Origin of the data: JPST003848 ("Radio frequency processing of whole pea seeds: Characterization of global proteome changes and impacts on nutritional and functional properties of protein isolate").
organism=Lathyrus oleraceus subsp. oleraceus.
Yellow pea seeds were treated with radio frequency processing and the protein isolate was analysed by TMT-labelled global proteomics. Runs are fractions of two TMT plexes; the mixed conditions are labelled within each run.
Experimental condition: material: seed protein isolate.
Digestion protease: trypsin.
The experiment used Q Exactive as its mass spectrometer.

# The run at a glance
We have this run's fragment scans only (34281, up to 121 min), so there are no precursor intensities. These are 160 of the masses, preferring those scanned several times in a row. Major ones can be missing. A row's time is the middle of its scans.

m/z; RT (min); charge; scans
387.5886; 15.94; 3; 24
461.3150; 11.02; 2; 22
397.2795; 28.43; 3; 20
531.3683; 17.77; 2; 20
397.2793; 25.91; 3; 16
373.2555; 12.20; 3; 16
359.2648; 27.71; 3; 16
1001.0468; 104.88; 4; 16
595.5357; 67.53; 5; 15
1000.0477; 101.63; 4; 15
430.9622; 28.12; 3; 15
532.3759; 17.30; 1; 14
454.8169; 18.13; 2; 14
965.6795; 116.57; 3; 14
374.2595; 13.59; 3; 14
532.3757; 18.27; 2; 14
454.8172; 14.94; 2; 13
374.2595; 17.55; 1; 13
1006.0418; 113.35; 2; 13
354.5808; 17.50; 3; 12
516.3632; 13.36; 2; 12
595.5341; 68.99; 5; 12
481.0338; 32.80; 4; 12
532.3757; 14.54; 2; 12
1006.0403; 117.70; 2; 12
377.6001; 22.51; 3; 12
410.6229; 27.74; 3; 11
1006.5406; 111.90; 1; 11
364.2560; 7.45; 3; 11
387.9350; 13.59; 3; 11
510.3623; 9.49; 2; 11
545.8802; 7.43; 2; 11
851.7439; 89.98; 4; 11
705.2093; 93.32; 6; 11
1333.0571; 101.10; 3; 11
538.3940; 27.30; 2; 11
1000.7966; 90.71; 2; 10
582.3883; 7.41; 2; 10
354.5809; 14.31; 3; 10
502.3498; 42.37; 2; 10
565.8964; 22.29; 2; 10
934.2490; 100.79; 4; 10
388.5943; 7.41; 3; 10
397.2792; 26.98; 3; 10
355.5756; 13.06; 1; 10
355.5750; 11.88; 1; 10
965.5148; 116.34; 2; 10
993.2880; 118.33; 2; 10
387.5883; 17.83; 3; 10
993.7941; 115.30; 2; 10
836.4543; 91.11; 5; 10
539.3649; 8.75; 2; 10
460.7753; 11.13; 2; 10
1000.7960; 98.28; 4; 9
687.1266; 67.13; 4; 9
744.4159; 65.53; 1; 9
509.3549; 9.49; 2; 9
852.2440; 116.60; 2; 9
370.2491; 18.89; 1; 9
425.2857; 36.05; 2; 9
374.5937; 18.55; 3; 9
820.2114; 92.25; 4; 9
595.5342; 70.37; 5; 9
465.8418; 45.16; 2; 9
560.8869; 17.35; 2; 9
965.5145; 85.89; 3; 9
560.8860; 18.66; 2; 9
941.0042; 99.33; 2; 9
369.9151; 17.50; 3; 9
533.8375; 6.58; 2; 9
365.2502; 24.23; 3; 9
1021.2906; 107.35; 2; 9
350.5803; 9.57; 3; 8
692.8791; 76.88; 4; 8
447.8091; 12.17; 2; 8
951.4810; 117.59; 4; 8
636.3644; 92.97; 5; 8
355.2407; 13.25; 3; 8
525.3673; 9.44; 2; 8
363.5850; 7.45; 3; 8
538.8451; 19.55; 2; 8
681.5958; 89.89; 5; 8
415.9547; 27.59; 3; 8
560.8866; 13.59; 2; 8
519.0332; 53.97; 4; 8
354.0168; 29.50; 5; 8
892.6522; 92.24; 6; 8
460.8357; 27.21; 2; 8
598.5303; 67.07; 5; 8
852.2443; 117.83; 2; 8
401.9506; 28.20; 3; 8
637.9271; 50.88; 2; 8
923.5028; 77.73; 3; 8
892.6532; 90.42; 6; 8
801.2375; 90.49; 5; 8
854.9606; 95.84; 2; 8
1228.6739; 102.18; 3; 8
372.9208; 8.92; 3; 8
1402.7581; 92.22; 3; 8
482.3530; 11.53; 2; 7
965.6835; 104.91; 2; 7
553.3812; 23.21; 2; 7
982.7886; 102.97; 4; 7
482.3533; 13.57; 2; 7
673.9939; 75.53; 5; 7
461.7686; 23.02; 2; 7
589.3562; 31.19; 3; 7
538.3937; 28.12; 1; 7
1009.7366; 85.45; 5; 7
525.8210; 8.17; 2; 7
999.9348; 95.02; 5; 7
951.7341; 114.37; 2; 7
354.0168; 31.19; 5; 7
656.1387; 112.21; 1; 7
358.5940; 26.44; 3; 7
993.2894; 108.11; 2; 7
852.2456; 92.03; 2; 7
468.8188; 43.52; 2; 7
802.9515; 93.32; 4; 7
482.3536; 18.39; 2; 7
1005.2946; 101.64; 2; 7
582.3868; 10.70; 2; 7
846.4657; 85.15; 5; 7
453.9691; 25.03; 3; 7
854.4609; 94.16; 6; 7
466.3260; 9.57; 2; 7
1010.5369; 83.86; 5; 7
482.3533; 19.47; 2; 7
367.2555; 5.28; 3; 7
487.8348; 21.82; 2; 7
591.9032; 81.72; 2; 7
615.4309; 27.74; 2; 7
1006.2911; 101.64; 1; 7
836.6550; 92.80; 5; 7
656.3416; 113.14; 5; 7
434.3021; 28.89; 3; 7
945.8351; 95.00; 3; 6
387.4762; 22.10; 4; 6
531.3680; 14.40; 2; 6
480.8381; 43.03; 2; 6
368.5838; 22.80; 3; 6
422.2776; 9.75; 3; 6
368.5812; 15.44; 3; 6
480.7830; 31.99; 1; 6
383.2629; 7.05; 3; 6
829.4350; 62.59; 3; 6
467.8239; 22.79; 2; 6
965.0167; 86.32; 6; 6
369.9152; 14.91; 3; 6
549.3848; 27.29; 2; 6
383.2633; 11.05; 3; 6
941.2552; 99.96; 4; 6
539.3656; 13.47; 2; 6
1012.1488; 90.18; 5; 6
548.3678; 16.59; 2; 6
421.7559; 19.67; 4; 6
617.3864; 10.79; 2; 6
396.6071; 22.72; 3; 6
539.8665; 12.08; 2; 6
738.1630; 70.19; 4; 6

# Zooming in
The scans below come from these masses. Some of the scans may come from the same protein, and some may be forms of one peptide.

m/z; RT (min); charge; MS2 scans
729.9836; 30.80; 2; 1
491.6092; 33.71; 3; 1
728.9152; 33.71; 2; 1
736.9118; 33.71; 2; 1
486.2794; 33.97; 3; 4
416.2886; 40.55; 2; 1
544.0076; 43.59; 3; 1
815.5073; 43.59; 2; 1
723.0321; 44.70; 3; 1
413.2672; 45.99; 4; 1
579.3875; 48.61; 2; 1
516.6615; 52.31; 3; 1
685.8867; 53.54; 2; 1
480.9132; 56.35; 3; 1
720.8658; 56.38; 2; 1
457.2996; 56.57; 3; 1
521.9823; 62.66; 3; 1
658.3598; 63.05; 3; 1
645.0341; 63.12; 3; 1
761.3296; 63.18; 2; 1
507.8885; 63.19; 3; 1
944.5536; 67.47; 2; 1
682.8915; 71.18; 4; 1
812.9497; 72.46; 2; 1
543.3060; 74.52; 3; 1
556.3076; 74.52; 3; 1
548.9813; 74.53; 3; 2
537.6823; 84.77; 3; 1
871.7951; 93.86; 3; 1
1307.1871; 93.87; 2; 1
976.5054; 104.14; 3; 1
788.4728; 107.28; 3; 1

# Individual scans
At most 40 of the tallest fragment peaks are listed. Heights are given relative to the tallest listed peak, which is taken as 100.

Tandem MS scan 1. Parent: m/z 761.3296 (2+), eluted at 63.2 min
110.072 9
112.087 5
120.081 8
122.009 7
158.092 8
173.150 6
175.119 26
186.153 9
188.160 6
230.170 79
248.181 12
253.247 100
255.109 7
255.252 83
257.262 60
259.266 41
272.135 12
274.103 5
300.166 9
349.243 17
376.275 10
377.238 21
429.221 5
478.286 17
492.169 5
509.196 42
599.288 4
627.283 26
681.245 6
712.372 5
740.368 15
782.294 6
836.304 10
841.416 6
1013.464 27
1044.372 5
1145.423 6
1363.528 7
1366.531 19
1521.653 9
Best hit: [+229.1629]-FTC[+45.9877]LTGDC[+45.9877]ANR
Match confidence: good, 90%
From: Thaumatin-like protein (KIW84_075949, A0A9D4VWB7)
Fragment matches: 112.09 Imm-R-NH3, 120.08 Imm-F, 158.09 y1-NH3, 175.12 y1, 230.17 cleaved tag, 272.14 y2-NH3, 274.10 internal-TGD, 349.24 a1, 377.24 b1, 478.29 b2, 492.17 y4-NH3, 509.20 y4, 599.29 a3, 627.28 b3, 681.25 y6, 712.37 a4, 740.37 b4, 782.29 y7, 841.42 b5, 1013.46 b7, 1044.37 y9, 1145.42 y10, 1521.65 precursor

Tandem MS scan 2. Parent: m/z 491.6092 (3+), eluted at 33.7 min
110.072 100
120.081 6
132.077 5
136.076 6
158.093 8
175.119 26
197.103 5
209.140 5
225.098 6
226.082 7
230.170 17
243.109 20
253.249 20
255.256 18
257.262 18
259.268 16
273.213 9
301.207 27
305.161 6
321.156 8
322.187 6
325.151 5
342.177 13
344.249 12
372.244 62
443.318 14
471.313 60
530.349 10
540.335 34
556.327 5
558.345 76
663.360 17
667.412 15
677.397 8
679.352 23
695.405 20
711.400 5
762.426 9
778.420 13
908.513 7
Best hit: unidentified

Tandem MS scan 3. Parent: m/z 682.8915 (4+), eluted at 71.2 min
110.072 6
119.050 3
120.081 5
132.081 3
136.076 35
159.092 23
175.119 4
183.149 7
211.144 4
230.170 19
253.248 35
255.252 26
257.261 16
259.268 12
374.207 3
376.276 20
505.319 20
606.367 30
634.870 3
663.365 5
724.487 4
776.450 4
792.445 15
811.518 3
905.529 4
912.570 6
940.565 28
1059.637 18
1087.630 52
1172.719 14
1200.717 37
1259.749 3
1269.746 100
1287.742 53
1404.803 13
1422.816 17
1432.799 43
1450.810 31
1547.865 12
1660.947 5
Best hit: [TMT6plex]-K[TMT6plex]HSEFISYPIYLWTEK[TMT6plex]
Match confidence: firm, 99%
From: Heat shock protein 83 (KIW84_033455, A0A9D4Y1D3)
Fragment matches: 110.07 Imm-H, 120.08 Imm-F, 136.08 Imm-Y, 159.09 Imm-W, 183.15 internal-PI-CO, 211.14 internal-PI, 230.17 cleaved tag, 374.21 internal-YPI, 376.28 y1, 505.32 y2, 606.37 y3, 724.49 b2, 792.45 y4, 811.52 b3, 905.53 y5, 912.57 a4, 940.57 b4, 1059.64 a5, 1087.63 b5, 1172.72 a6, 1200.72 b6, 1259.75 a7, 1269.75 b7-H2O, 1287.74 b7, 1422.82 a8, 1432.80 b8-H2O, 1450.81 b8, 1547.87 b9, 1660.95 b10

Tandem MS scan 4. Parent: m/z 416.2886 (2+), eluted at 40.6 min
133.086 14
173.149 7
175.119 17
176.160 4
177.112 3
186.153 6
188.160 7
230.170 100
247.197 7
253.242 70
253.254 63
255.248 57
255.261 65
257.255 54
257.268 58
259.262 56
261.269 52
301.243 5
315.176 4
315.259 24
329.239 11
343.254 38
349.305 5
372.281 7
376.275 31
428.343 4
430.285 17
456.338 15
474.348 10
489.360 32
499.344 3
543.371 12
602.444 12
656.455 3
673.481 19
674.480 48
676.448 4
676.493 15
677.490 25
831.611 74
Best hit: no peptide assigned

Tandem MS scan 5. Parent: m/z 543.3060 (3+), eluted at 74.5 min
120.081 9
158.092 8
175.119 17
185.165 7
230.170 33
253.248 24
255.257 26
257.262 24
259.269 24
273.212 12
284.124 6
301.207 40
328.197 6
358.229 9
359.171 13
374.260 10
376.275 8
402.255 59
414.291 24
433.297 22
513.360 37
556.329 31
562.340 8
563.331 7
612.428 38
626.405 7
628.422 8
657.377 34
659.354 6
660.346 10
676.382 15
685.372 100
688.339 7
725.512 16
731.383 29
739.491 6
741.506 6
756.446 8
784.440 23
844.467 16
Best hit: [TMT6plex]-ATPGEVLAN[Ammonia-loss]AFGLR
Match confidence: fair, 75%
From: Cupin type-1 domain-containing protein (KIW84_063801, A0A9D4W9W0), if the peptide is right
Fragment matches: 120.08 Imm-F, 158.09 y1-NH3, 175.12 y1, 230.17 cleaved tag, 273.21 a1, 284.12 internal-PGE, 301.21 b1, 328.20 y3-NH3, 374.26 a2, 402.26 b2, 556.33 b4, 563.33 y5, 657.38 a5, 660.35 y6, 685.37 b5, 731.38 y7, 756.45 a6, 784.44 b6, 844.47 y8

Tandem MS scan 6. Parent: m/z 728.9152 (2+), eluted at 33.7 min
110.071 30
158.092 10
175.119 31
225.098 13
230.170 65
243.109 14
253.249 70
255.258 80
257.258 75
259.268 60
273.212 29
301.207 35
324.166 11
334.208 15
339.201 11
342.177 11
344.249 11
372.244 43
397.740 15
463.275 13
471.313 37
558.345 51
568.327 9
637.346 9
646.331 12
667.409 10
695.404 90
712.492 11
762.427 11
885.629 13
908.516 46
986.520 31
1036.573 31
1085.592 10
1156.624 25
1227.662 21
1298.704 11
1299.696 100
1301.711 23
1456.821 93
Best hit: [TMT6plex]-AAVSHVNQVFR
Match confidence: firm, 99%
From: Cupin type-1 domain-containing protein (KIW84_063801, A0A9D4W9W0)
Fragment matches: 110.07 Imm-H, 158.09 y1-NH3, 175.12 y1, 225.10 internal-SH, 230.17 cleaved tag, 243.11 internal-NQ, 273.21 a1, 301.21 b1, 324.17 internal-VSH, 339.20 b5-H2O^2+, 342.18 internal-VNQ, 344.25 a2, 372.24 b2, 397.74 b6^2+, 471.31 b3, 558.35 b4, 568.33 b9^2+, 646.33 y5-NH3, 667.41 a5, 695.40 b5, 762.43 y6, 908.52 b7, 986.52 y8, 1036.57 b8, 1085.59 y9, 1156.62 y10, 1456.82 precursor

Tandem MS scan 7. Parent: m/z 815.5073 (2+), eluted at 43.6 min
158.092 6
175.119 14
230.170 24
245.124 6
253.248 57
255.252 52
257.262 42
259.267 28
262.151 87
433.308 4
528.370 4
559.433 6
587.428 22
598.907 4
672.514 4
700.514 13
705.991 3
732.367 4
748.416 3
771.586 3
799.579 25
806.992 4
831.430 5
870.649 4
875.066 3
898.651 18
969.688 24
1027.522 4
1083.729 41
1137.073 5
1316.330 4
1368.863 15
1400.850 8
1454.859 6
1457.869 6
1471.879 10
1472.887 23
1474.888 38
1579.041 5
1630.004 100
Best hit: [TMT6plex]-K[TMT6plex]LVVANIGDSR
Match confidence: firm, 99%
From: protein-serine/threonine phosphatase (KIW84_044255, A0A9D4XI04)
Fragment matches: 158.09 y1-NH3, 175.12 y1, 230.17 cleaved tag, 245.12 y2-NH3, 262.15 y2, 559.43 a1, 587.43 b1, 598.91 b7^2+, 672.51 a2, 700.51 b2, 732.37 y7, 771.59 a3, 799.58 b3, 806.99 precursor-NH3^2+, 831.43 y8, 870.65 a4, 898.65 b4, 969.69 b5, 1083.73 b6, 1368.86 b9, 1630.00 precursor

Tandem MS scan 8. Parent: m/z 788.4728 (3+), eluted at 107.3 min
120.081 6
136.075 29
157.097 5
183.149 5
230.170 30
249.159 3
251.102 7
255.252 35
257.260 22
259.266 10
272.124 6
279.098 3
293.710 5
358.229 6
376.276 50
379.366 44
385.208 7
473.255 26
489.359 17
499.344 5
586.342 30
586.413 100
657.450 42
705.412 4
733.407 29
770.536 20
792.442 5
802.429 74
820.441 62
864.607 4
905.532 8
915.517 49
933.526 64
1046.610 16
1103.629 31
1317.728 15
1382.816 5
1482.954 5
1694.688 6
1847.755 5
Best hit: [TMT6plex]-QDLFSLLGVDYIIAPLK[TMT6plex]
Match confidence: firm, 99%
From: transaldolase (KIW84_042157, A0A9D5AMD5)
Fragment matches: 120.08 Imm-F, 136.08 Imm-Y, 157.10 internal-GV, 230.17 cleaved tag, 251.10 internal-DY-CO, 272.12 internal-GVD, 279.10 internal-DY, 293.71 y3^2+, 358.23 b1, 376.28 y1, 385.21 internal-LGVD, 473.26 b2, 489.36 y2, 586.34 b3, 586.41 y3, 657.45 y4, 705.41 a4, 733.41 b4, 770.54 y5, 792.44 a5, 802.43 b5-H2O, 820.44 b5, 905.53 a6, 915.52 b6-H2O, 933.53 b6, 1046.61 b7, 1103.63 b8, 1317.73 b10

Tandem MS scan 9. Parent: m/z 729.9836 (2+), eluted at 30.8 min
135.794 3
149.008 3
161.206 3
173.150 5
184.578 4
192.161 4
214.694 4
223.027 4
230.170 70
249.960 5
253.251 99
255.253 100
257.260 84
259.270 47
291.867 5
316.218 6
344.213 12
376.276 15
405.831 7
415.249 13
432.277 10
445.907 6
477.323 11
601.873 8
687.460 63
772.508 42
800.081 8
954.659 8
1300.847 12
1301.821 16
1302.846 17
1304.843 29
Best hit: [TMT6plex]-NAK[TMT6plex]PITK[TMT6plex]
Match confidence: firm, 98%
From: Nucleosome assembly protein 1 (KIW84_013873, A0A9D5GYE0)
Fragment matches: 230.17 cleaved tag, 316.22 a1, 344.21 b1, 376.28 y1, 415.25 b2, 477.32 y2, 687.46 y4, 772.51 b3

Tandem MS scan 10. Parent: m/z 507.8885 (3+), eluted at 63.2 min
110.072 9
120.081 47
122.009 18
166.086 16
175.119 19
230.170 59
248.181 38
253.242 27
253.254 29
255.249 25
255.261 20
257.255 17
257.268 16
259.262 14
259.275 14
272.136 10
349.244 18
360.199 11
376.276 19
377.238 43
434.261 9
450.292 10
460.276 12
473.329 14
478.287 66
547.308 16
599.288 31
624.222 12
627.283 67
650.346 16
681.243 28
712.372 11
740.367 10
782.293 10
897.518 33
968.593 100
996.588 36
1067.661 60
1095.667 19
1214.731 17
Same neutral mass as scan 1, at another charge and at about the same time. The peaks in common include scan 1's b1, b2, b3, b4, y1, y6 and y7.
Best hit: [+229.1629]-FTC[+45.9877]LTGDC[+45.9877]ANR
Match confidence: good, 90%
From: Thaumatin-like protein (KIW84_075949, A0A9D4VWB7)
Fragment matches: 120.08 Imm-F, 175.12 y1, 230.17 cleaved tag, 272.14 y2-NH3, 349.24 a1, 360.20 y3, 377.24 b1, 450.29 a2, 460.28 b2-H2O, 478.29 b2, 599.29 a3, 624.22 y5, 627.28 b3, 681.24 y6, 712.37 a4, 740.37 b4, 782.29 y7

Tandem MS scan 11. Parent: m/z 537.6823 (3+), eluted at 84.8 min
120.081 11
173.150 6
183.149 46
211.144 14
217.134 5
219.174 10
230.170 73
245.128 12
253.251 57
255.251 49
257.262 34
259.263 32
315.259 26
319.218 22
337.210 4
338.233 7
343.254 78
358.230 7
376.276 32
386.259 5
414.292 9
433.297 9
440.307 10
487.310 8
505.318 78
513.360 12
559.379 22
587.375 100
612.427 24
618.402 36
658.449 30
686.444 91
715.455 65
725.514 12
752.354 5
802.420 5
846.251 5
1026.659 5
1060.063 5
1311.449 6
Best hit: [TMT6plex]-LPFVPLPLEK[TMT6plex]
Match confidence: firm, 99%
From: 4-hydroxy-tetrahydrodipicolinate synthase (KIW84_033796, A0A9D4Y2C1)
Fragment matches: 120.08 Imm-F, 183.15 internal-PL-CO, 211.14 internal-PL, 217.13 internal-PF-CO, 230.17 cleaved tag, 245.13 internal-PF, 315.26 a1, 343.25 b1, 358.23 y4^2+, 376.28 y1, 440.31 b2, 487.31 y2-H2O, 505.32 y2, 559.38 a3, 587.38 b3, 618.40 y3, 658.45 a4, 686.44 b4, 715.46 y4

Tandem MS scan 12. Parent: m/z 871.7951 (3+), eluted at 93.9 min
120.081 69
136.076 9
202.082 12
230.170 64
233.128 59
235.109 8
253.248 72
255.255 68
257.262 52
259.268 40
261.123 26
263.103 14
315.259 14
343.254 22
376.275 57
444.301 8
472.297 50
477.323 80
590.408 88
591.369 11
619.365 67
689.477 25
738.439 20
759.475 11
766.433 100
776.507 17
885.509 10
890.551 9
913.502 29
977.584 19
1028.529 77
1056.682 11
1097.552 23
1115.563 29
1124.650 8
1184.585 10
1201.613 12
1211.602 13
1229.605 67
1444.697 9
Best hit: [TMT6plex]-LEFFFDSNPYFSNSVLTK[TMT6plex]
Match confidence: firm, 99%
From: Nucleosome assembly protein 1 (KIW84_013873, A0A9D5GYE0)
Fragment matches: 120.08 Imm-F, 136.08 Imm-Y, 202.08 internal-SN, 230.17 cleaved tag, 233.13 internal-PY-CO, 235.11 internal-FS, 261.12 internal-PY, 263.10 internal-FD, 315.26 a1, 343.25 b1, 376.28 y1, 444.30 a2, 472.30 b2, 477.32 y2, 590.41 y3, 591.37 a3, 619.37 b3, 689.48 y4, 738.44 a4, 759.48 y5-NH3, 766.43 b4, 776.51 y5, 885.51 a5, 890.55 y6, 913.50 b5, 977.58 y7, 1028.53 b6, 1097.55 b7-H2O, 1115.56 b7, 1124.65 y8, 1201.61 a8, 1211.60 b8-H2O, 1229.61 b8

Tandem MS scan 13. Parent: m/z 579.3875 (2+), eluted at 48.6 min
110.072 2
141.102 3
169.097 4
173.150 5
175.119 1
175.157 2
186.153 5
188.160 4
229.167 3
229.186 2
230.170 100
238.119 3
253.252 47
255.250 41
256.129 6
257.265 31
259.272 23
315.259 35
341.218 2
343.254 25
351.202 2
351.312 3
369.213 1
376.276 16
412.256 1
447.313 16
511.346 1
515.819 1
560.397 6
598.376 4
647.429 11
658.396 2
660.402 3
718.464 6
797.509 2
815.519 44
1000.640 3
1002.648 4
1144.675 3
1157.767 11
Best hit: [TMT6plex]-IPASLAK[TMT6plex]
Match confidence: firm, 99%
From: Leucine-rich repeat-containing N-terminal plant-type domain-containing protein (KIW84_072468, A0A9D4VMD1)
Fragment matches: 230.17 cleaved tag, 238.12 internal-PAS-H2O, 256.13 internal-PAS, 315.26 a1, 343.25 b1, 369.21 internal-PASL, 376.28 y1, 447.31 y2, 511.35 b3, 560.40 y3, 598.38 b4, 647.43 y4, 718.46 y5, 797.51 y6-H2O, 815.52 y6, 1157.77 precursor

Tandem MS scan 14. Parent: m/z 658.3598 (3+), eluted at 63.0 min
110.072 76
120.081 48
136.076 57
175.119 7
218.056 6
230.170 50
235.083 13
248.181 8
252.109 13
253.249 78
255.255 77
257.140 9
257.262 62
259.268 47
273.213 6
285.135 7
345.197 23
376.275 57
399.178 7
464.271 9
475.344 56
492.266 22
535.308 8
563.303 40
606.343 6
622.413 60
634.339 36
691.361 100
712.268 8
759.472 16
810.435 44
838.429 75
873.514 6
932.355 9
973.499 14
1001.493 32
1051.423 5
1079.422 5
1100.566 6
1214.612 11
Best hit: [TMT6plex]-DFAAGFYVNHFVK[TMT6plex]
Match confidence: firm, 99%
From: 3-hydroxyisobutyrate dehydrogenase-like 1, mitochondrial (KIW84_070474, A0A9D4VGU5)
Fragment matches: 110.07 Imm-H, 120.08 Imm-F, 136.08 Imm-Y, 230.17 cleaved tag, 252.11 internal-NH, 257.14 internal-HF-CO, 285.14 internal-HF, 345.20 b1, 376.28 y1, 399.18 internal-NHF, 464.27 a2, 475.34 y2, 492.27 b2, 535.31 a3, 563.30 b3, 606.34 a4, 622.41 y3, 634.34 b4, 691.36 b5, 759.47 y4, 810.44 a6, 838.43 b6, 873.51 y5, 973.50 a7, 1001.49 b7, 1100.57 b8, 1214.61 b9

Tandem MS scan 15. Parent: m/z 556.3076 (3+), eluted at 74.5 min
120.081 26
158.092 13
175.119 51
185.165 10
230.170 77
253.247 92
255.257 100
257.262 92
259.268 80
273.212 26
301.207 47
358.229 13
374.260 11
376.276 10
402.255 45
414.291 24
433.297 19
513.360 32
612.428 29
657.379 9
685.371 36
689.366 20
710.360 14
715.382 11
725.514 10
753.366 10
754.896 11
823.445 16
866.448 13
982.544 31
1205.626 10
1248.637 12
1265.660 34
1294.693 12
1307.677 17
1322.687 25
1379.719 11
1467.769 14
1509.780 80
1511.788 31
Best hit: no peptide assigned

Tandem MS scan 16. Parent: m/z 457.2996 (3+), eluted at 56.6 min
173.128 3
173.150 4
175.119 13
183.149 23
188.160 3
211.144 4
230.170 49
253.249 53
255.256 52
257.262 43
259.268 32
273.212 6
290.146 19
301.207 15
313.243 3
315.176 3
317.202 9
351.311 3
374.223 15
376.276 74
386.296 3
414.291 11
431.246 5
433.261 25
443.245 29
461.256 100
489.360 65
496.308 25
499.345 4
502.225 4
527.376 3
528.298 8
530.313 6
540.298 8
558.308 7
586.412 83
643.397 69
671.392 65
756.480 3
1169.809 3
Best hit: [TMT6plex]-SGSPLIPLK[TMT6plex]
Match confidence: firm, 99%
From: UspA domain-containing protein (KIW84_076603, A0A9D5A1D2)
Fragment matches: 183.15 internal-PL-CO, 211.14 internal-PL, 230.17 cleaved tag, 317.20 b1, 374.22 b2, 376.28 y1, 433.26 a3, 443.25 b3-H2O, 461.26 b3, 489.36 y2, 530.31 a4, 540.30 b4-H2O, 558.31 b4, 586.41 y3, 643.40 a5, 671.39 b5

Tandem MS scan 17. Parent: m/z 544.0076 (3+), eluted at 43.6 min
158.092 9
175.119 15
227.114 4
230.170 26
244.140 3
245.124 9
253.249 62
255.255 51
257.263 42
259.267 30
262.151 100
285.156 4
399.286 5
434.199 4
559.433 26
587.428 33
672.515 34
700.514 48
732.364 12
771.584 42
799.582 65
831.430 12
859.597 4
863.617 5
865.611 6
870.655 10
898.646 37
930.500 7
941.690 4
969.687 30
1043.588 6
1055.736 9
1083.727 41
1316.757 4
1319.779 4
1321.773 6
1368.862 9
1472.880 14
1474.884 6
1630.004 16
The same neutral mass as scan 7, at another charge and at about the same time. Recurring here: that scan's b4, b5, b6, b9, y1, y2, y7 and y8.
Best hit: [TMT6plex]-K[TMT6plex]LVVANIGDSR
Match confidence: firm, 99%
From: protein-serine/threonine phosphatase (KIW84_044255, A0A9D4XI04)
Fragment matches: 158.09 y1-NH3, 175.12 y1, 230.17 cleaved tag, 244.14 y2-H2O, 245.12 y2-NH3, 262.15 y2, 285.16 internal-VAN, 434.20 y4, 559.43 a1, 587.43 b1, 672.52 a2, 700.51 b2, 732.36 y7, 771.58 a3, 799.58 b3, 831.43 y8, 870.66 a4, 898.65 b4, 930.50 y9, 941.69 a5, 969.69 b5, 1043.59 y10, 1055.74 a6, 1083.73 b6, 1368.86 b9, 1630.00 precursor

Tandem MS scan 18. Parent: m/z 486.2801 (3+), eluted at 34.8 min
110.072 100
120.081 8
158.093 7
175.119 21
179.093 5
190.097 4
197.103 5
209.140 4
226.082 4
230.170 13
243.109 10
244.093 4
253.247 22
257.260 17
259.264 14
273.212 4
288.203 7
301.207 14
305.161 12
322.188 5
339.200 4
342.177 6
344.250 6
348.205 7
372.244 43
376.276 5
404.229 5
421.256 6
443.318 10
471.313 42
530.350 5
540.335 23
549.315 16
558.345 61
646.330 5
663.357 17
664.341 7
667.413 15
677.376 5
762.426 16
Same neutral mass as scan 6, in a different charge state. Shared peaks include that scan's b1, b2, b3, b4, y1 and y6.
Best hit: [TMT6plex]-AAVSHVNQVFR
Match confidence: firm, 99%
From: Cupin type-1 domain-containing protein (KIW84_063801, A0A9D4W9W0)
Fragment matches: 110.07 Imm-H, 120.08 Imm-F, 158.09 y1-NH3, 175.12 y1, 230.17 cleaved tag, 243.11 internal-NQ, 273.21 a1, 301.21 b1, 305.16 y2-NH3, 322.19 y2, 339.20 b5-H2O^2+, 342.18 internal-VNQ, 344.25 a2, 348.21 b5^2+, 372.24 b2, 404.23 y3-NH3, 421.26 y3, 443.32 a3, 471.31 b3, 530.35 a4, 540.34 b4-H2O, 549.32 y4, 558.35 b4, 646.33 y5-NH3, 663.36 y5, 762.43 y6

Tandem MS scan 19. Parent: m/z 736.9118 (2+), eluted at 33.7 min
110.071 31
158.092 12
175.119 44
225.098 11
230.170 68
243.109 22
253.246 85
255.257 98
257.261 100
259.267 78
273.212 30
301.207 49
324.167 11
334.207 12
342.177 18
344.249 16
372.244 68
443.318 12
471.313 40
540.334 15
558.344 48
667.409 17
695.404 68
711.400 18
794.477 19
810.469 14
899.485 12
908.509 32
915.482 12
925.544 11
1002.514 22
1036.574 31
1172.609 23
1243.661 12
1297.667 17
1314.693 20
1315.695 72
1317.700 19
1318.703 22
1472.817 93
Best hit: unassigned

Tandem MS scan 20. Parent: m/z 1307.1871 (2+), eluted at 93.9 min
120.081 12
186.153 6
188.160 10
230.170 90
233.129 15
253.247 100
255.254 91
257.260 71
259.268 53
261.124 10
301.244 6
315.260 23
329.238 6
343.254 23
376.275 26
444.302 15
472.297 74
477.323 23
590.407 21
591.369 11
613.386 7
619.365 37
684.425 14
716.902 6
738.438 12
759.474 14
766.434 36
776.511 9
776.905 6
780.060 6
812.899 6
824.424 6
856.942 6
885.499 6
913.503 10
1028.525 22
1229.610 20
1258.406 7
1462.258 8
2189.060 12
The same neutral mass as scan 12, at another charge and at about the same time. Shared peaks include scan 12's b4, b5, b6, b8, y1, y2, y3 and y5.
Best hit: [TMT6plex]-LEFFFDSNPYFSNSVLTK[TMT6plex]
Match confidence: firm, 99%
From: Nucleosome assembly protein 1 (KIW84_013873, A0A9D5GYE0)
Fragment matches: 120.08 Imm-F, 230.17 cleaved tag, 233.13 internal-PY-CO, 261.12 internal-PY, 315.26 a1, 343.25 b1, 376.28 y1, 444.30 a2, 472.30 b2, 477.32 y2, 590.41 y3, 591.37 a3, 619.37 b3, 738.44 a4, 759.47 y5-NH3, 766.43 b4, 776.51 y5, 913.50 b5, 1028.53 b6, 1229.61 b8

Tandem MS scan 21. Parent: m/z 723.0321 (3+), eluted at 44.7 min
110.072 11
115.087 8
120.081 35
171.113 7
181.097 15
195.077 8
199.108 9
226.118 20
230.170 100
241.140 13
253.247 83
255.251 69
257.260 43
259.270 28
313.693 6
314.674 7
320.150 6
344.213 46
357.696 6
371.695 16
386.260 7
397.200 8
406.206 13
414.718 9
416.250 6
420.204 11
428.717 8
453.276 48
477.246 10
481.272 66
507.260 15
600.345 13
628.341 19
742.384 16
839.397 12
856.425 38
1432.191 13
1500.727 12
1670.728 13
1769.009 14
Best hit: [+229.1629]-NHFNNPQTC[+45.9877]K[+229.1629]PTVY
Match confidence: fair, 65%
From: Thaumatin-like protein (KIW84_075949, A0A9D4VWB7), if the peptide is right
Fragment matches: 110.07 Imm-H, 120.08 Imm-F, 171.11 internal-PT-CO, 181.10 internal-PT-H2O, 199.11 internal-PT, 226.12 internal-PQ, 230.17 cleaved tag, 241.14 b2^2+, 314.67 b3^2+, 344.21 b1, 371.70 b4^2+, 420.20 b5-NH3^2+, 428.72 b5^2+, 453.28 a2, 477.25 b6^2+, 481.27 b2, 507.26 internal-C[+45.9877]K[+229.1629], 600.35 a3, 628.34 b3, 742.38 b4, 839.40 b5-NH3, 856.43 b5

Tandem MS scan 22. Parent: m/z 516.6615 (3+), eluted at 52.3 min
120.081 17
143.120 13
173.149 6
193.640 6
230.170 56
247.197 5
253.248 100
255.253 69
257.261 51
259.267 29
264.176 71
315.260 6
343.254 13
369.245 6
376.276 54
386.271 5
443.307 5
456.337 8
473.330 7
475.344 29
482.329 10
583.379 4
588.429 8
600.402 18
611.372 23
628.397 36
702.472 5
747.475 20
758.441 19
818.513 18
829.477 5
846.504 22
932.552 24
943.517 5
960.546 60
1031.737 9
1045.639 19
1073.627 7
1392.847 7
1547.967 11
Best hit: [TMT6plex]-RIEFANLVK[TMT6plex]
Match confidence: firm, 99%
From: 4-hydroxy-tetrahydrodipicolinate synthase (KIW84_033796, A0A9D4Y2C1)
Fragment matches: 120.08 Imm-F, 193.64 b1^2+, 230.17 cleaved tag, 376.28 y1, 386.27 b1, 475.34 y2, 482.33 b2-NH3, 588.43 y3, 600.40 a3, 611.37 b3-NH3, 628.40 b3, 702.47 y4, 758.44 b4-NH3, 818.51 a5, 829.48 b5-NH3, 846.50 b5, 932.55 a6, 943.52 b6-NH3, 960.55 b6, 1045.64 a7, 1073.63 b7, 1547.97 precursor

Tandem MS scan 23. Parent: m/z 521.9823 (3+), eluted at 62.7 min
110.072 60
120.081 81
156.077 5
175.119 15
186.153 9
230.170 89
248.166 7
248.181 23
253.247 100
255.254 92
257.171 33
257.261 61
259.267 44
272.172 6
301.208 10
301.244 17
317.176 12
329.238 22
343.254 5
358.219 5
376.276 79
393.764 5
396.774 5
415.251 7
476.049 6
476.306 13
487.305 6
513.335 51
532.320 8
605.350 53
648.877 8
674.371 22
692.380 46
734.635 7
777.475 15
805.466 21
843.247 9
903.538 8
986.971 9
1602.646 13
Best hit: [TMT6plex]-VFESLFVHK[TMT6plex]
Match confidence: firm, 99%
From: 3-oxo-5-alpha-steroid 4-dehydrogenase C-terminal domain-containing protein (KIW84_012579, A0A9D5GWT7)
Fragment matches: 110.07 Imm-H, 120.08 Imm-F, 230.17 cleaved tag, 257.17 y2^2+, 301.24 a1, 329.24 b1, 376.28 y1, 476.31 b2, 513.34 y2, 605.35 b3, 674.37 b4-H2O, 692.38 b4, 777.48 a5, 805.47 b5

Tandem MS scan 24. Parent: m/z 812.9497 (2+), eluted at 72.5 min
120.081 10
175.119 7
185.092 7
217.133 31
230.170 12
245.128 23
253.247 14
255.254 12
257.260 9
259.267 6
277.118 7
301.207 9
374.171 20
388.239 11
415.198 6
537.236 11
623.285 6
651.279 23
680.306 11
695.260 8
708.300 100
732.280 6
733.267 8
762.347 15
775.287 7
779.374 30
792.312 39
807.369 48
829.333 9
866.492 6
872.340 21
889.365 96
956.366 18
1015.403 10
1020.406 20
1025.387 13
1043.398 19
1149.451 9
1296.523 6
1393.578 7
Best hit: unassigned

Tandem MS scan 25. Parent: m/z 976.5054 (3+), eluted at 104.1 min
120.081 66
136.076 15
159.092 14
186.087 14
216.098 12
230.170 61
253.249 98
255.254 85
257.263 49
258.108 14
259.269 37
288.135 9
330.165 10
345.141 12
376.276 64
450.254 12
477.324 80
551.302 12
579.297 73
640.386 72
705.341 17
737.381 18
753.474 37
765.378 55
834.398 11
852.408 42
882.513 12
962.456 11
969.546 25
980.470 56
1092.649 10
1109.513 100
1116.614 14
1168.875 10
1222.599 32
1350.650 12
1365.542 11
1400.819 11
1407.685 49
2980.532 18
Best hit: [TMT6plex]-GYEWSQELQGFVSAFSELYTK[TMT6plex]
Match confidence: firm, 99%
From: COP9 signalosome complex subunit 8 (KIW84_015797, A0A9D5H172)
Fragment matches: 120.08 Imm-F, 136.08 Imm-Y, 159.09 Imm-W, 186.09 internal-QG, 216.10 internal-SQ, 230.17 cleaved tag, 258.11 internal-QE, 330.17 internal-SEL, 345.14 internal-SQE, 376.28 y1, 450.25 b2, 477.32 y2, 551.30 a3, 579.30 b3, 640.39 y3, 737.38 a4, 753.47 y4, 765.38 b4, 834.40 b5-H2O, 852.41 b5, 882.51 y5, 962.46 b6-H2O, 969.55 y6, 980.47 b6, 1109.51 b7, 1116.61 y7, 1222.60 b8, 1350.65 b9, 1407.69 b10

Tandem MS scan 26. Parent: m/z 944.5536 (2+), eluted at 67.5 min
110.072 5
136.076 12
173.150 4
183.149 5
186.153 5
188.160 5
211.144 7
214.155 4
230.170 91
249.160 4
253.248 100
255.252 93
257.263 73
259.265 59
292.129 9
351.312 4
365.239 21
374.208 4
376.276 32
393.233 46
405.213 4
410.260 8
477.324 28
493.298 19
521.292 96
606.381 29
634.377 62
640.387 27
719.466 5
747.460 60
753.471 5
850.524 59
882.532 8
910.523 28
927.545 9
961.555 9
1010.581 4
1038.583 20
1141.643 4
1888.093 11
Best hit: [TMT6plex]-YQILYQPLYTK[TMT6plex]
Match confidence: firm, 99%
From: Nucleosome assembly protein 1 (KIW84_013873, A0A9D5GYE0)
Fragment matches: 136.08 Imm-Y, 183.15 internal-PL-CO, 211.14 internal-PL, 230.17 cleaved tag, 292.13 internal-YQ, 365.24 a1, 374.21 internal-PLY, 376.28 y1, 393.23 b1, 405.21 internal-LYQ, 477.32 y2, 493.30 a2, 521.29 b2, 606.38 a3, 634.38 b3, 640.39 y3, 719.47 a4, 747.46 b4, 753.47 y4, 850.52 y5, 882.53 a5, 910.52 b5, 961.56 y6-NH3, 1010.58 a6, 1038.58 b6, 1141.64 y7, 1888.09 precursor

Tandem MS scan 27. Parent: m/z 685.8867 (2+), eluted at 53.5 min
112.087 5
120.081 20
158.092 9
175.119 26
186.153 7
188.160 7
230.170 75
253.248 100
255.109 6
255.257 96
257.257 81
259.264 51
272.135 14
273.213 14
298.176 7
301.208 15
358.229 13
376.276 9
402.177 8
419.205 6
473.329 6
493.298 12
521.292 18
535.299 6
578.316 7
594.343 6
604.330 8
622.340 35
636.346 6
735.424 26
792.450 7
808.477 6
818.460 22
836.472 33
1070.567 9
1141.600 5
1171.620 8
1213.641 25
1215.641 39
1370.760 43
Best hit: [TMT6plex]-AGYTLTVFNR
Match confidence: firm, 99%
From: 3-hydroxyisobutyrate dehydrogenase-like 1, mitochondrial (KIW84_070474, A0A9D4VGU5)
Fragment matches: 112.09 Imm-R-NH3, 120.08 Imm-F, 158.09 y1-NH3, 175.12 y1, 230.17 cleaved tag, 272.14 y2-NH3, 273.21 a1, 301.21 b1, 358.23 b2, 419.21 y3-NH3, 493.30 a3, 521.29 b3, 535.30 y4, 594.34 a4, 604.33 b4-H2O, 622.34 b4, 636.35 y5, 735.42 b5, 808.48 a6, 818.46 b6-H2O, 836.47 b6, 1070.57 y9, 1370.76 precursor

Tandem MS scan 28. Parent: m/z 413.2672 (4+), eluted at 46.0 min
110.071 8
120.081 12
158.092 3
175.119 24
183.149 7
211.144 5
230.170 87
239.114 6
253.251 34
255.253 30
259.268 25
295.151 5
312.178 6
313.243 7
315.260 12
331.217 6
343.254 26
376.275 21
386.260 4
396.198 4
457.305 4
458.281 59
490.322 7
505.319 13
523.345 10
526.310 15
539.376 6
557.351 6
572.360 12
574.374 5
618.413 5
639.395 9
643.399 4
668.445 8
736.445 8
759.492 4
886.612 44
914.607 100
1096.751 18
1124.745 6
Best hit: [TMT6plex]-IDVK[TMT6plex]PLITHR
Match confidence: firm, 99%
From: Enoyl reductase (ER) domain-containing protein (KIW84_013055, A0A9D5BJB5)
Fragment matches: 110.07 Imm-H, 158.09 y1-NH3, 175.12 y1, 183.15 internal-PL-CO, 211.14 internal-PL, 230.17 cleaved tag, 239.11 internal-TH, 295.15 y2-NH3, 312.18 y2, 315.26 a1, 343.25 b1, 396.20 y3-NH3, 458.28 b2, 526.31 y4, 557.35 b3, 572.36 internal-DVK[TMT6plex], 639.40 y5, 736.45 y6, 886.61 a4, 914.61 b4, 1096.75 a6, 1124.75 b6

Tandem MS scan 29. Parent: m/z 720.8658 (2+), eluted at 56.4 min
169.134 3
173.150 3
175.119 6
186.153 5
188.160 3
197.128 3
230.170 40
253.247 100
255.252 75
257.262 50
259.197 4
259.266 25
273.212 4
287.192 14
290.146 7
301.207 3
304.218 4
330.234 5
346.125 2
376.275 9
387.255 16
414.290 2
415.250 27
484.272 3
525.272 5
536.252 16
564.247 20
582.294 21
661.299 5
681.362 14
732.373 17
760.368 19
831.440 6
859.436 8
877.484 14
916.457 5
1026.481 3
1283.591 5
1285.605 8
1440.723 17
Best hit: [+229.1629]-GQC[+45.9877]PVVGC[+45.9877]K[+229.1629]
Match confidence: good, 90%
From: Thaumatin-like protein (KIW84_075949, A0A9D4VWB7)
Fragment matches: 230.17 cleaved tag, 259.20 a1, 287.19 b1, 346.13 internal-C[+45.9877]PV, 376.28 y1, 387.26 a2, 415.25 b2, 525.27 y2, 536.25 a3, 564.25 b3, 582.29 y3, 661.30 b4, 681.36 y4, 732.37 a5, 760.37 b5, 831.44 a6, 859.44 b6, 877.48 y6, 916.46 b7, 1026.48 y7, 1440.72 precursor

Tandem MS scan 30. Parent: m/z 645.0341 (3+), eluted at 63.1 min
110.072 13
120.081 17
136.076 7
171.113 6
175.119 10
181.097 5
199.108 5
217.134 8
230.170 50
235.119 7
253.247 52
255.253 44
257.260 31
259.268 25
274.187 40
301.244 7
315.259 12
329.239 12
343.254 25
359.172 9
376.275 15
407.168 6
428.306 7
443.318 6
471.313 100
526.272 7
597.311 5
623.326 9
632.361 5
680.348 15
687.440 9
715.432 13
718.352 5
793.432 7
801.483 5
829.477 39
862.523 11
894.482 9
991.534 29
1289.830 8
Best hit: [TMT6plex]-IQPFNLPTLGPHDVR
Match confidence: firm, 99%
From: Enoyl reductase (ER) domain-containing protein (KIW84_013055, A0A9D5BJB5)
Fragment matches: 110.07 Imm-H, 120.08 Imm-F, 171.11 internal-LG, 175.12 y1, 181.10 internal-PT-H2O, 199.11 internal-PT, 230.17 cleaved tag, 235.12 internal-PH, 274.19 y2, 315.26 a1, 343.25 b1, 359.17 internal-PFN, 407.17 internal-GPHD, 443.32 a2, 471.31 b2, 526.27 y4, 623.33 y5, 680.35 y6, 687.44 a4, 715.43 b4, 793.43 y7, 801.48 a5, 829.48 b5, 894.48 y8, 991.53 y9

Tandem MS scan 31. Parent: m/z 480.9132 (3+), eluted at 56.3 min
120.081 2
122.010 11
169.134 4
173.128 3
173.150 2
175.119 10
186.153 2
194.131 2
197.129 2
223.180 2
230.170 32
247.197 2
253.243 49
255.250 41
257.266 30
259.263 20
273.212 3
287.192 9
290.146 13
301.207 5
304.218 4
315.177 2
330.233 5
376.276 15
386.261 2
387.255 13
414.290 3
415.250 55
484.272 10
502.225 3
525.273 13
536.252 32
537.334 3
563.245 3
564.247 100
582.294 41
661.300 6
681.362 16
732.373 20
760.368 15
The same neutral mass as scan 29, in a different charge state and at about the same time. The peaks in common include scan 29's b2, b3, b4, b5, y1, y2, y3 and y4.
Best hit: [+229.1629]-GQC[+45.9877]PVVGC[+45.9877]K[+229.1629]
Match confidence: good, 90%
From: Thaumatin-like protein (KIW84_075949, A0A9D4VWB7)
Fragment matches: 169.13 internal-PV-CO, 197.13 internal-PV, 230.17 cleaved tag, 287.19 b1, 376.28 y1, 387.26 a2, 415.25 b2, 525.27 y2, 536.25 a3, 564.25 b3, 582.29 y3, 661.30 b4, 681.36 y4, 732.37 a5, 760.37 b5

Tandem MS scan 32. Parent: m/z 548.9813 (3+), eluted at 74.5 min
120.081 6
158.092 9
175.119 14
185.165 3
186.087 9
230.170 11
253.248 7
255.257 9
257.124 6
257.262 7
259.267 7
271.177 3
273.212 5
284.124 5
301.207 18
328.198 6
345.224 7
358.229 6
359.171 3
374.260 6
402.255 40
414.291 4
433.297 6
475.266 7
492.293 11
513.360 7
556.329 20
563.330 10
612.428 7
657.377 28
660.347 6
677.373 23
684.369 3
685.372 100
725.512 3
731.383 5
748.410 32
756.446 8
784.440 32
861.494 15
Best hit: [TMT6plex]-ATPGEVLANAFGLR
Match confidence: firm, 99%
From: Cupin type-1 domain-containing protein (KIW84_063801, A0A9D4W9W0)
Fragment matches: 120.08 Imm-F, 158.09 y1-NH3, 175.12 y1, 186.09 internal-AN, 230.17 cleaved tag, 257.12 internal-ANA, 271.18 y2-NH3, 273.21 a1, 284.12 internal-PGE, 301.21 b1, 328.20 y3-NH3, 345.22 y3, 374.26 a2, 402.26 b2, 475.27 y4-NH3, 492.29 y4, 556.33 b4, 563.33 y5, 657.38 a5, 660.35 y6-NH3, 677.37 y6, 685.37 b5, 731.38 y7-NH3, 748.41 y7, 756.45 a6, 784.44 b6, 861.49 y8

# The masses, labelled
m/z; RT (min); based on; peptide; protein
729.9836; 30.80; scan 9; [TMT6plex]-NAK[TMT6plex]PITK[TMT6plex]; Nucleosome assembly protein 1 (A0A9D5GYE0)
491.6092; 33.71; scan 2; unlabelled; -
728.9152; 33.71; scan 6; [TMT6plex]-AAVSHVNQVFR; Cupin type-1 domain-containing protein (A0A9D4W9W0)
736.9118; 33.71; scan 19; unlabelled; -
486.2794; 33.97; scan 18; [TMT6plex]-AAVSHVNQVFR; Cupin type-1 domain-containing protein (A0A9D4W9W0)
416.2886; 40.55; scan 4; unlabelled; -
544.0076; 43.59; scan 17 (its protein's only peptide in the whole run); [TMT6plex]-K[TMT6plex]LVVANIGDSR; protein-serine/threonine phosphatase (A0A9D4XI04) (rests on one peptide)
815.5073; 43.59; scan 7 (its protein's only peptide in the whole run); [TMT6plex]-K[TMT6plex]LVVANIGDSR; protein-serine/threonine phosphatase (A0A9D4XI04) (rests on one peptide)
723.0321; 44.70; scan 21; [+229.1629]-NHFNNPQTC[+45.9877]K[+229.1629]PTVY (uncertain); Thaumatin-like protein (A0A9D4VWB7), if the peptide is right
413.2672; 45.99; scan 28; [TMT6plex]-IDVK[TMT6plex]PLITHR; Enoyl reductase (ER) domain-containing protein (A0A9D5BJB5)
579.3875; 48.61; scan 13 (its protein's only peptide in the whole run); [TMT6plex]-IPASLAK[TMT6plex]; Leucine-rich repeat-containing N-terminal plant-type domain-containing protein (A0A9D4VMD1) (rests on one peptide)
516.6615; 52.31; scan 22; [TMT6plex]-RIEFANLVK[TMT6plex]; 4-hydroxy-tetrahydrodipicolinate synthase (A0A9D4Y2C1)
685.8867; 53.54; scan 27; [TMT6plex]-AGYTLTVFNR; 3-hydroxyisobutyrate dehydrogenase-like 1, mitochondrial (A0A9D4VGU5)
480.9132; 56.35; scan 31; [+229.1629]-GQC[+45.9877]PVVGC[+45.9877]K[+229.1629]; Thaumatin-like protein (A0A9D4VWB7)
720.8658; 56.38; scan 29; [+229.1629]-GQC[+45.9877]PVVGC[+45.9877]K[+229.1629]; Thaumatin-like protein (A0A9D4VWB7)
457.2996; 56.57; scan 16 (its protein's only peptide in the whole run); [TMT6plex]-SGSPLIPLK[TMT6plex]; UspA domain-containing protein (A0A9D5A1D2) (rests on one peptide)
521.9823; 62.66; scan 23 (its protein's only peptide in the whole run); [TMT6plex]-VFESLFVHK[TMT6plex]; 3-oxo-5-alpha-steroid 4-dehydrogenase C-terminal domain-containing protein (A0A9D5GWT7) (rests on one peptide)
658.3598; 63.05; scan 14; [TMT6plex]-DFAAGFYVNHFVK[TMT6plex]; 3-hydroxyisobutyrate dehydrogenase-like 1, mitochondrial (A0A9D4VGU5)
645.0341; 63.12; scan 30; [TMT6plex]-IQPFNLPTLGPHDVR; Enoyl reductase (ER) domain-containing protein (A0A9D5BJB5)
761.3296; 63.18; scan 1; [+229.1629]-FTC[+45.9877]LTGDC[+45.9877]ANR; Thaumatin-like protein (A0A9D4VWB7)
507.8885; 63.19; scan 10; [+229.1629]-FTC[+45.9877]LTGDC[+45.9877]ANR; Thaumatin-like protein (A0A9D4VWB7)
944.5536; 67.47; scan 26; [TMT6plex]-YQILYQPLYTK[TMT6plex]; Nucleosome assembly protein 1 (A0A9D5GYE0)
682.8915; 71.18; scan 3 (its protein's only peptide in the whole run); [TMT6plex]-K[TMT6plex]HSEFISYPIYLWTEK[TMT6plex]; Heat shock protein 83 (A0A9D4Y1D3) (rests on one peptide)
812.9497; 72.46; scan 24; unlabelled; -
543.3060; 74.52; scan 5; [TMT6plex]-ATPGEVLAN[Ammonia-loss]AFGLR (uncertain); Cupin type-1 domain-containing protein (A0A9D4W9W0), if the peptide is right
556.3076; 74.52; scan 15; unlabelled; -
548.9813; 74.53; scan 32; [TMT6plex]-ATPGEVLANAFGLR; Cupin type-1 domain-containing protein (A0A9D4W9W0)
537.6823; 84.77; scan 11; [TMT6plex]-LPFVPLPLEK[TMT6plex]; 4-hydroxy-tetrahydrodipicolinate synthase (A0A9D4Y2C1)
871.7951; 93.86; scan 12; [TMT6plex]-LEFFFDSNPYFSNSVLTK[TMT6plex]; Nucleosome assembly protein 1 (A0A9D5GYE0)
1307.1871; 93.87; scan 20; [TMT6plex]-LEFFFDSNPYFSNSVLTK[TMT6plex]; Nucleosome assembly protein 1 (A0A9D5GYE0)
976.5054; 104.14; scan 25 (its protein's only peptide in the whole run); [TMT6plex]-GYEWSQELQGFVSAFSELYTK[TMT6plex]; COP9 signalosome complex subunit 8 (A0A9D5H172) (rests on one peptide)
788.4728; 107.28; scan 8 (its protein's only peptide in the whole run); [TMT6plex]-QDLFSLLGVDYIIAPLK[TMT6plex]; transaldolase (A0A9D5AMD5) (rests on one peptide)

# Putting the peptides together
- Scans 1, 10, 29 and 31: 2 peptides of Thaumatin-like protein (KIW84_075949, A0A9D4VWB7). These scans cover residues 94-104 and 154-162 of its 253 residues. Scan 21 may belong here too.
- Scans 6, 18 and 32: 2 peptides of Cupin type-1 domain-containing protein (KIW84_063801, A0A9D4W9W0). These scans cover residues 520-544 of its 566 residues. Scan 5 may belong here too.
- Scans 9, 12, 20 and 26: 3 peptides of Nucleosome assembly protein 1 (KIW84_013873, A0A9D5GYE0). These scans cover residues 83-93, 167-184 and 227-233 of its 367 residues.
- Scans 11 and 22: 2 peptides of 4-hydroxy-tetrahydrodipicolinate synthase (KIW84_033796, A0A9D4Y2C1). These scans cover residues 320-338 of its 365 residues.
- Scans 14 and 27: 2 peptides of 3-hydroxyisobutyrate dehydrogenase-like 1, mitochondrial (KIW84_070474, A0A9D4VGU5). These scans cover residues 60-69 and 264-276 of its 334 residues.
- Scans 28 and 30: 2 peptides of Enoyl reductase (ER) domain-containing protein (KIW84_013055, A0A9D5BJB5). These scans cover residues 29-43 and 325-334 of its 362 residues.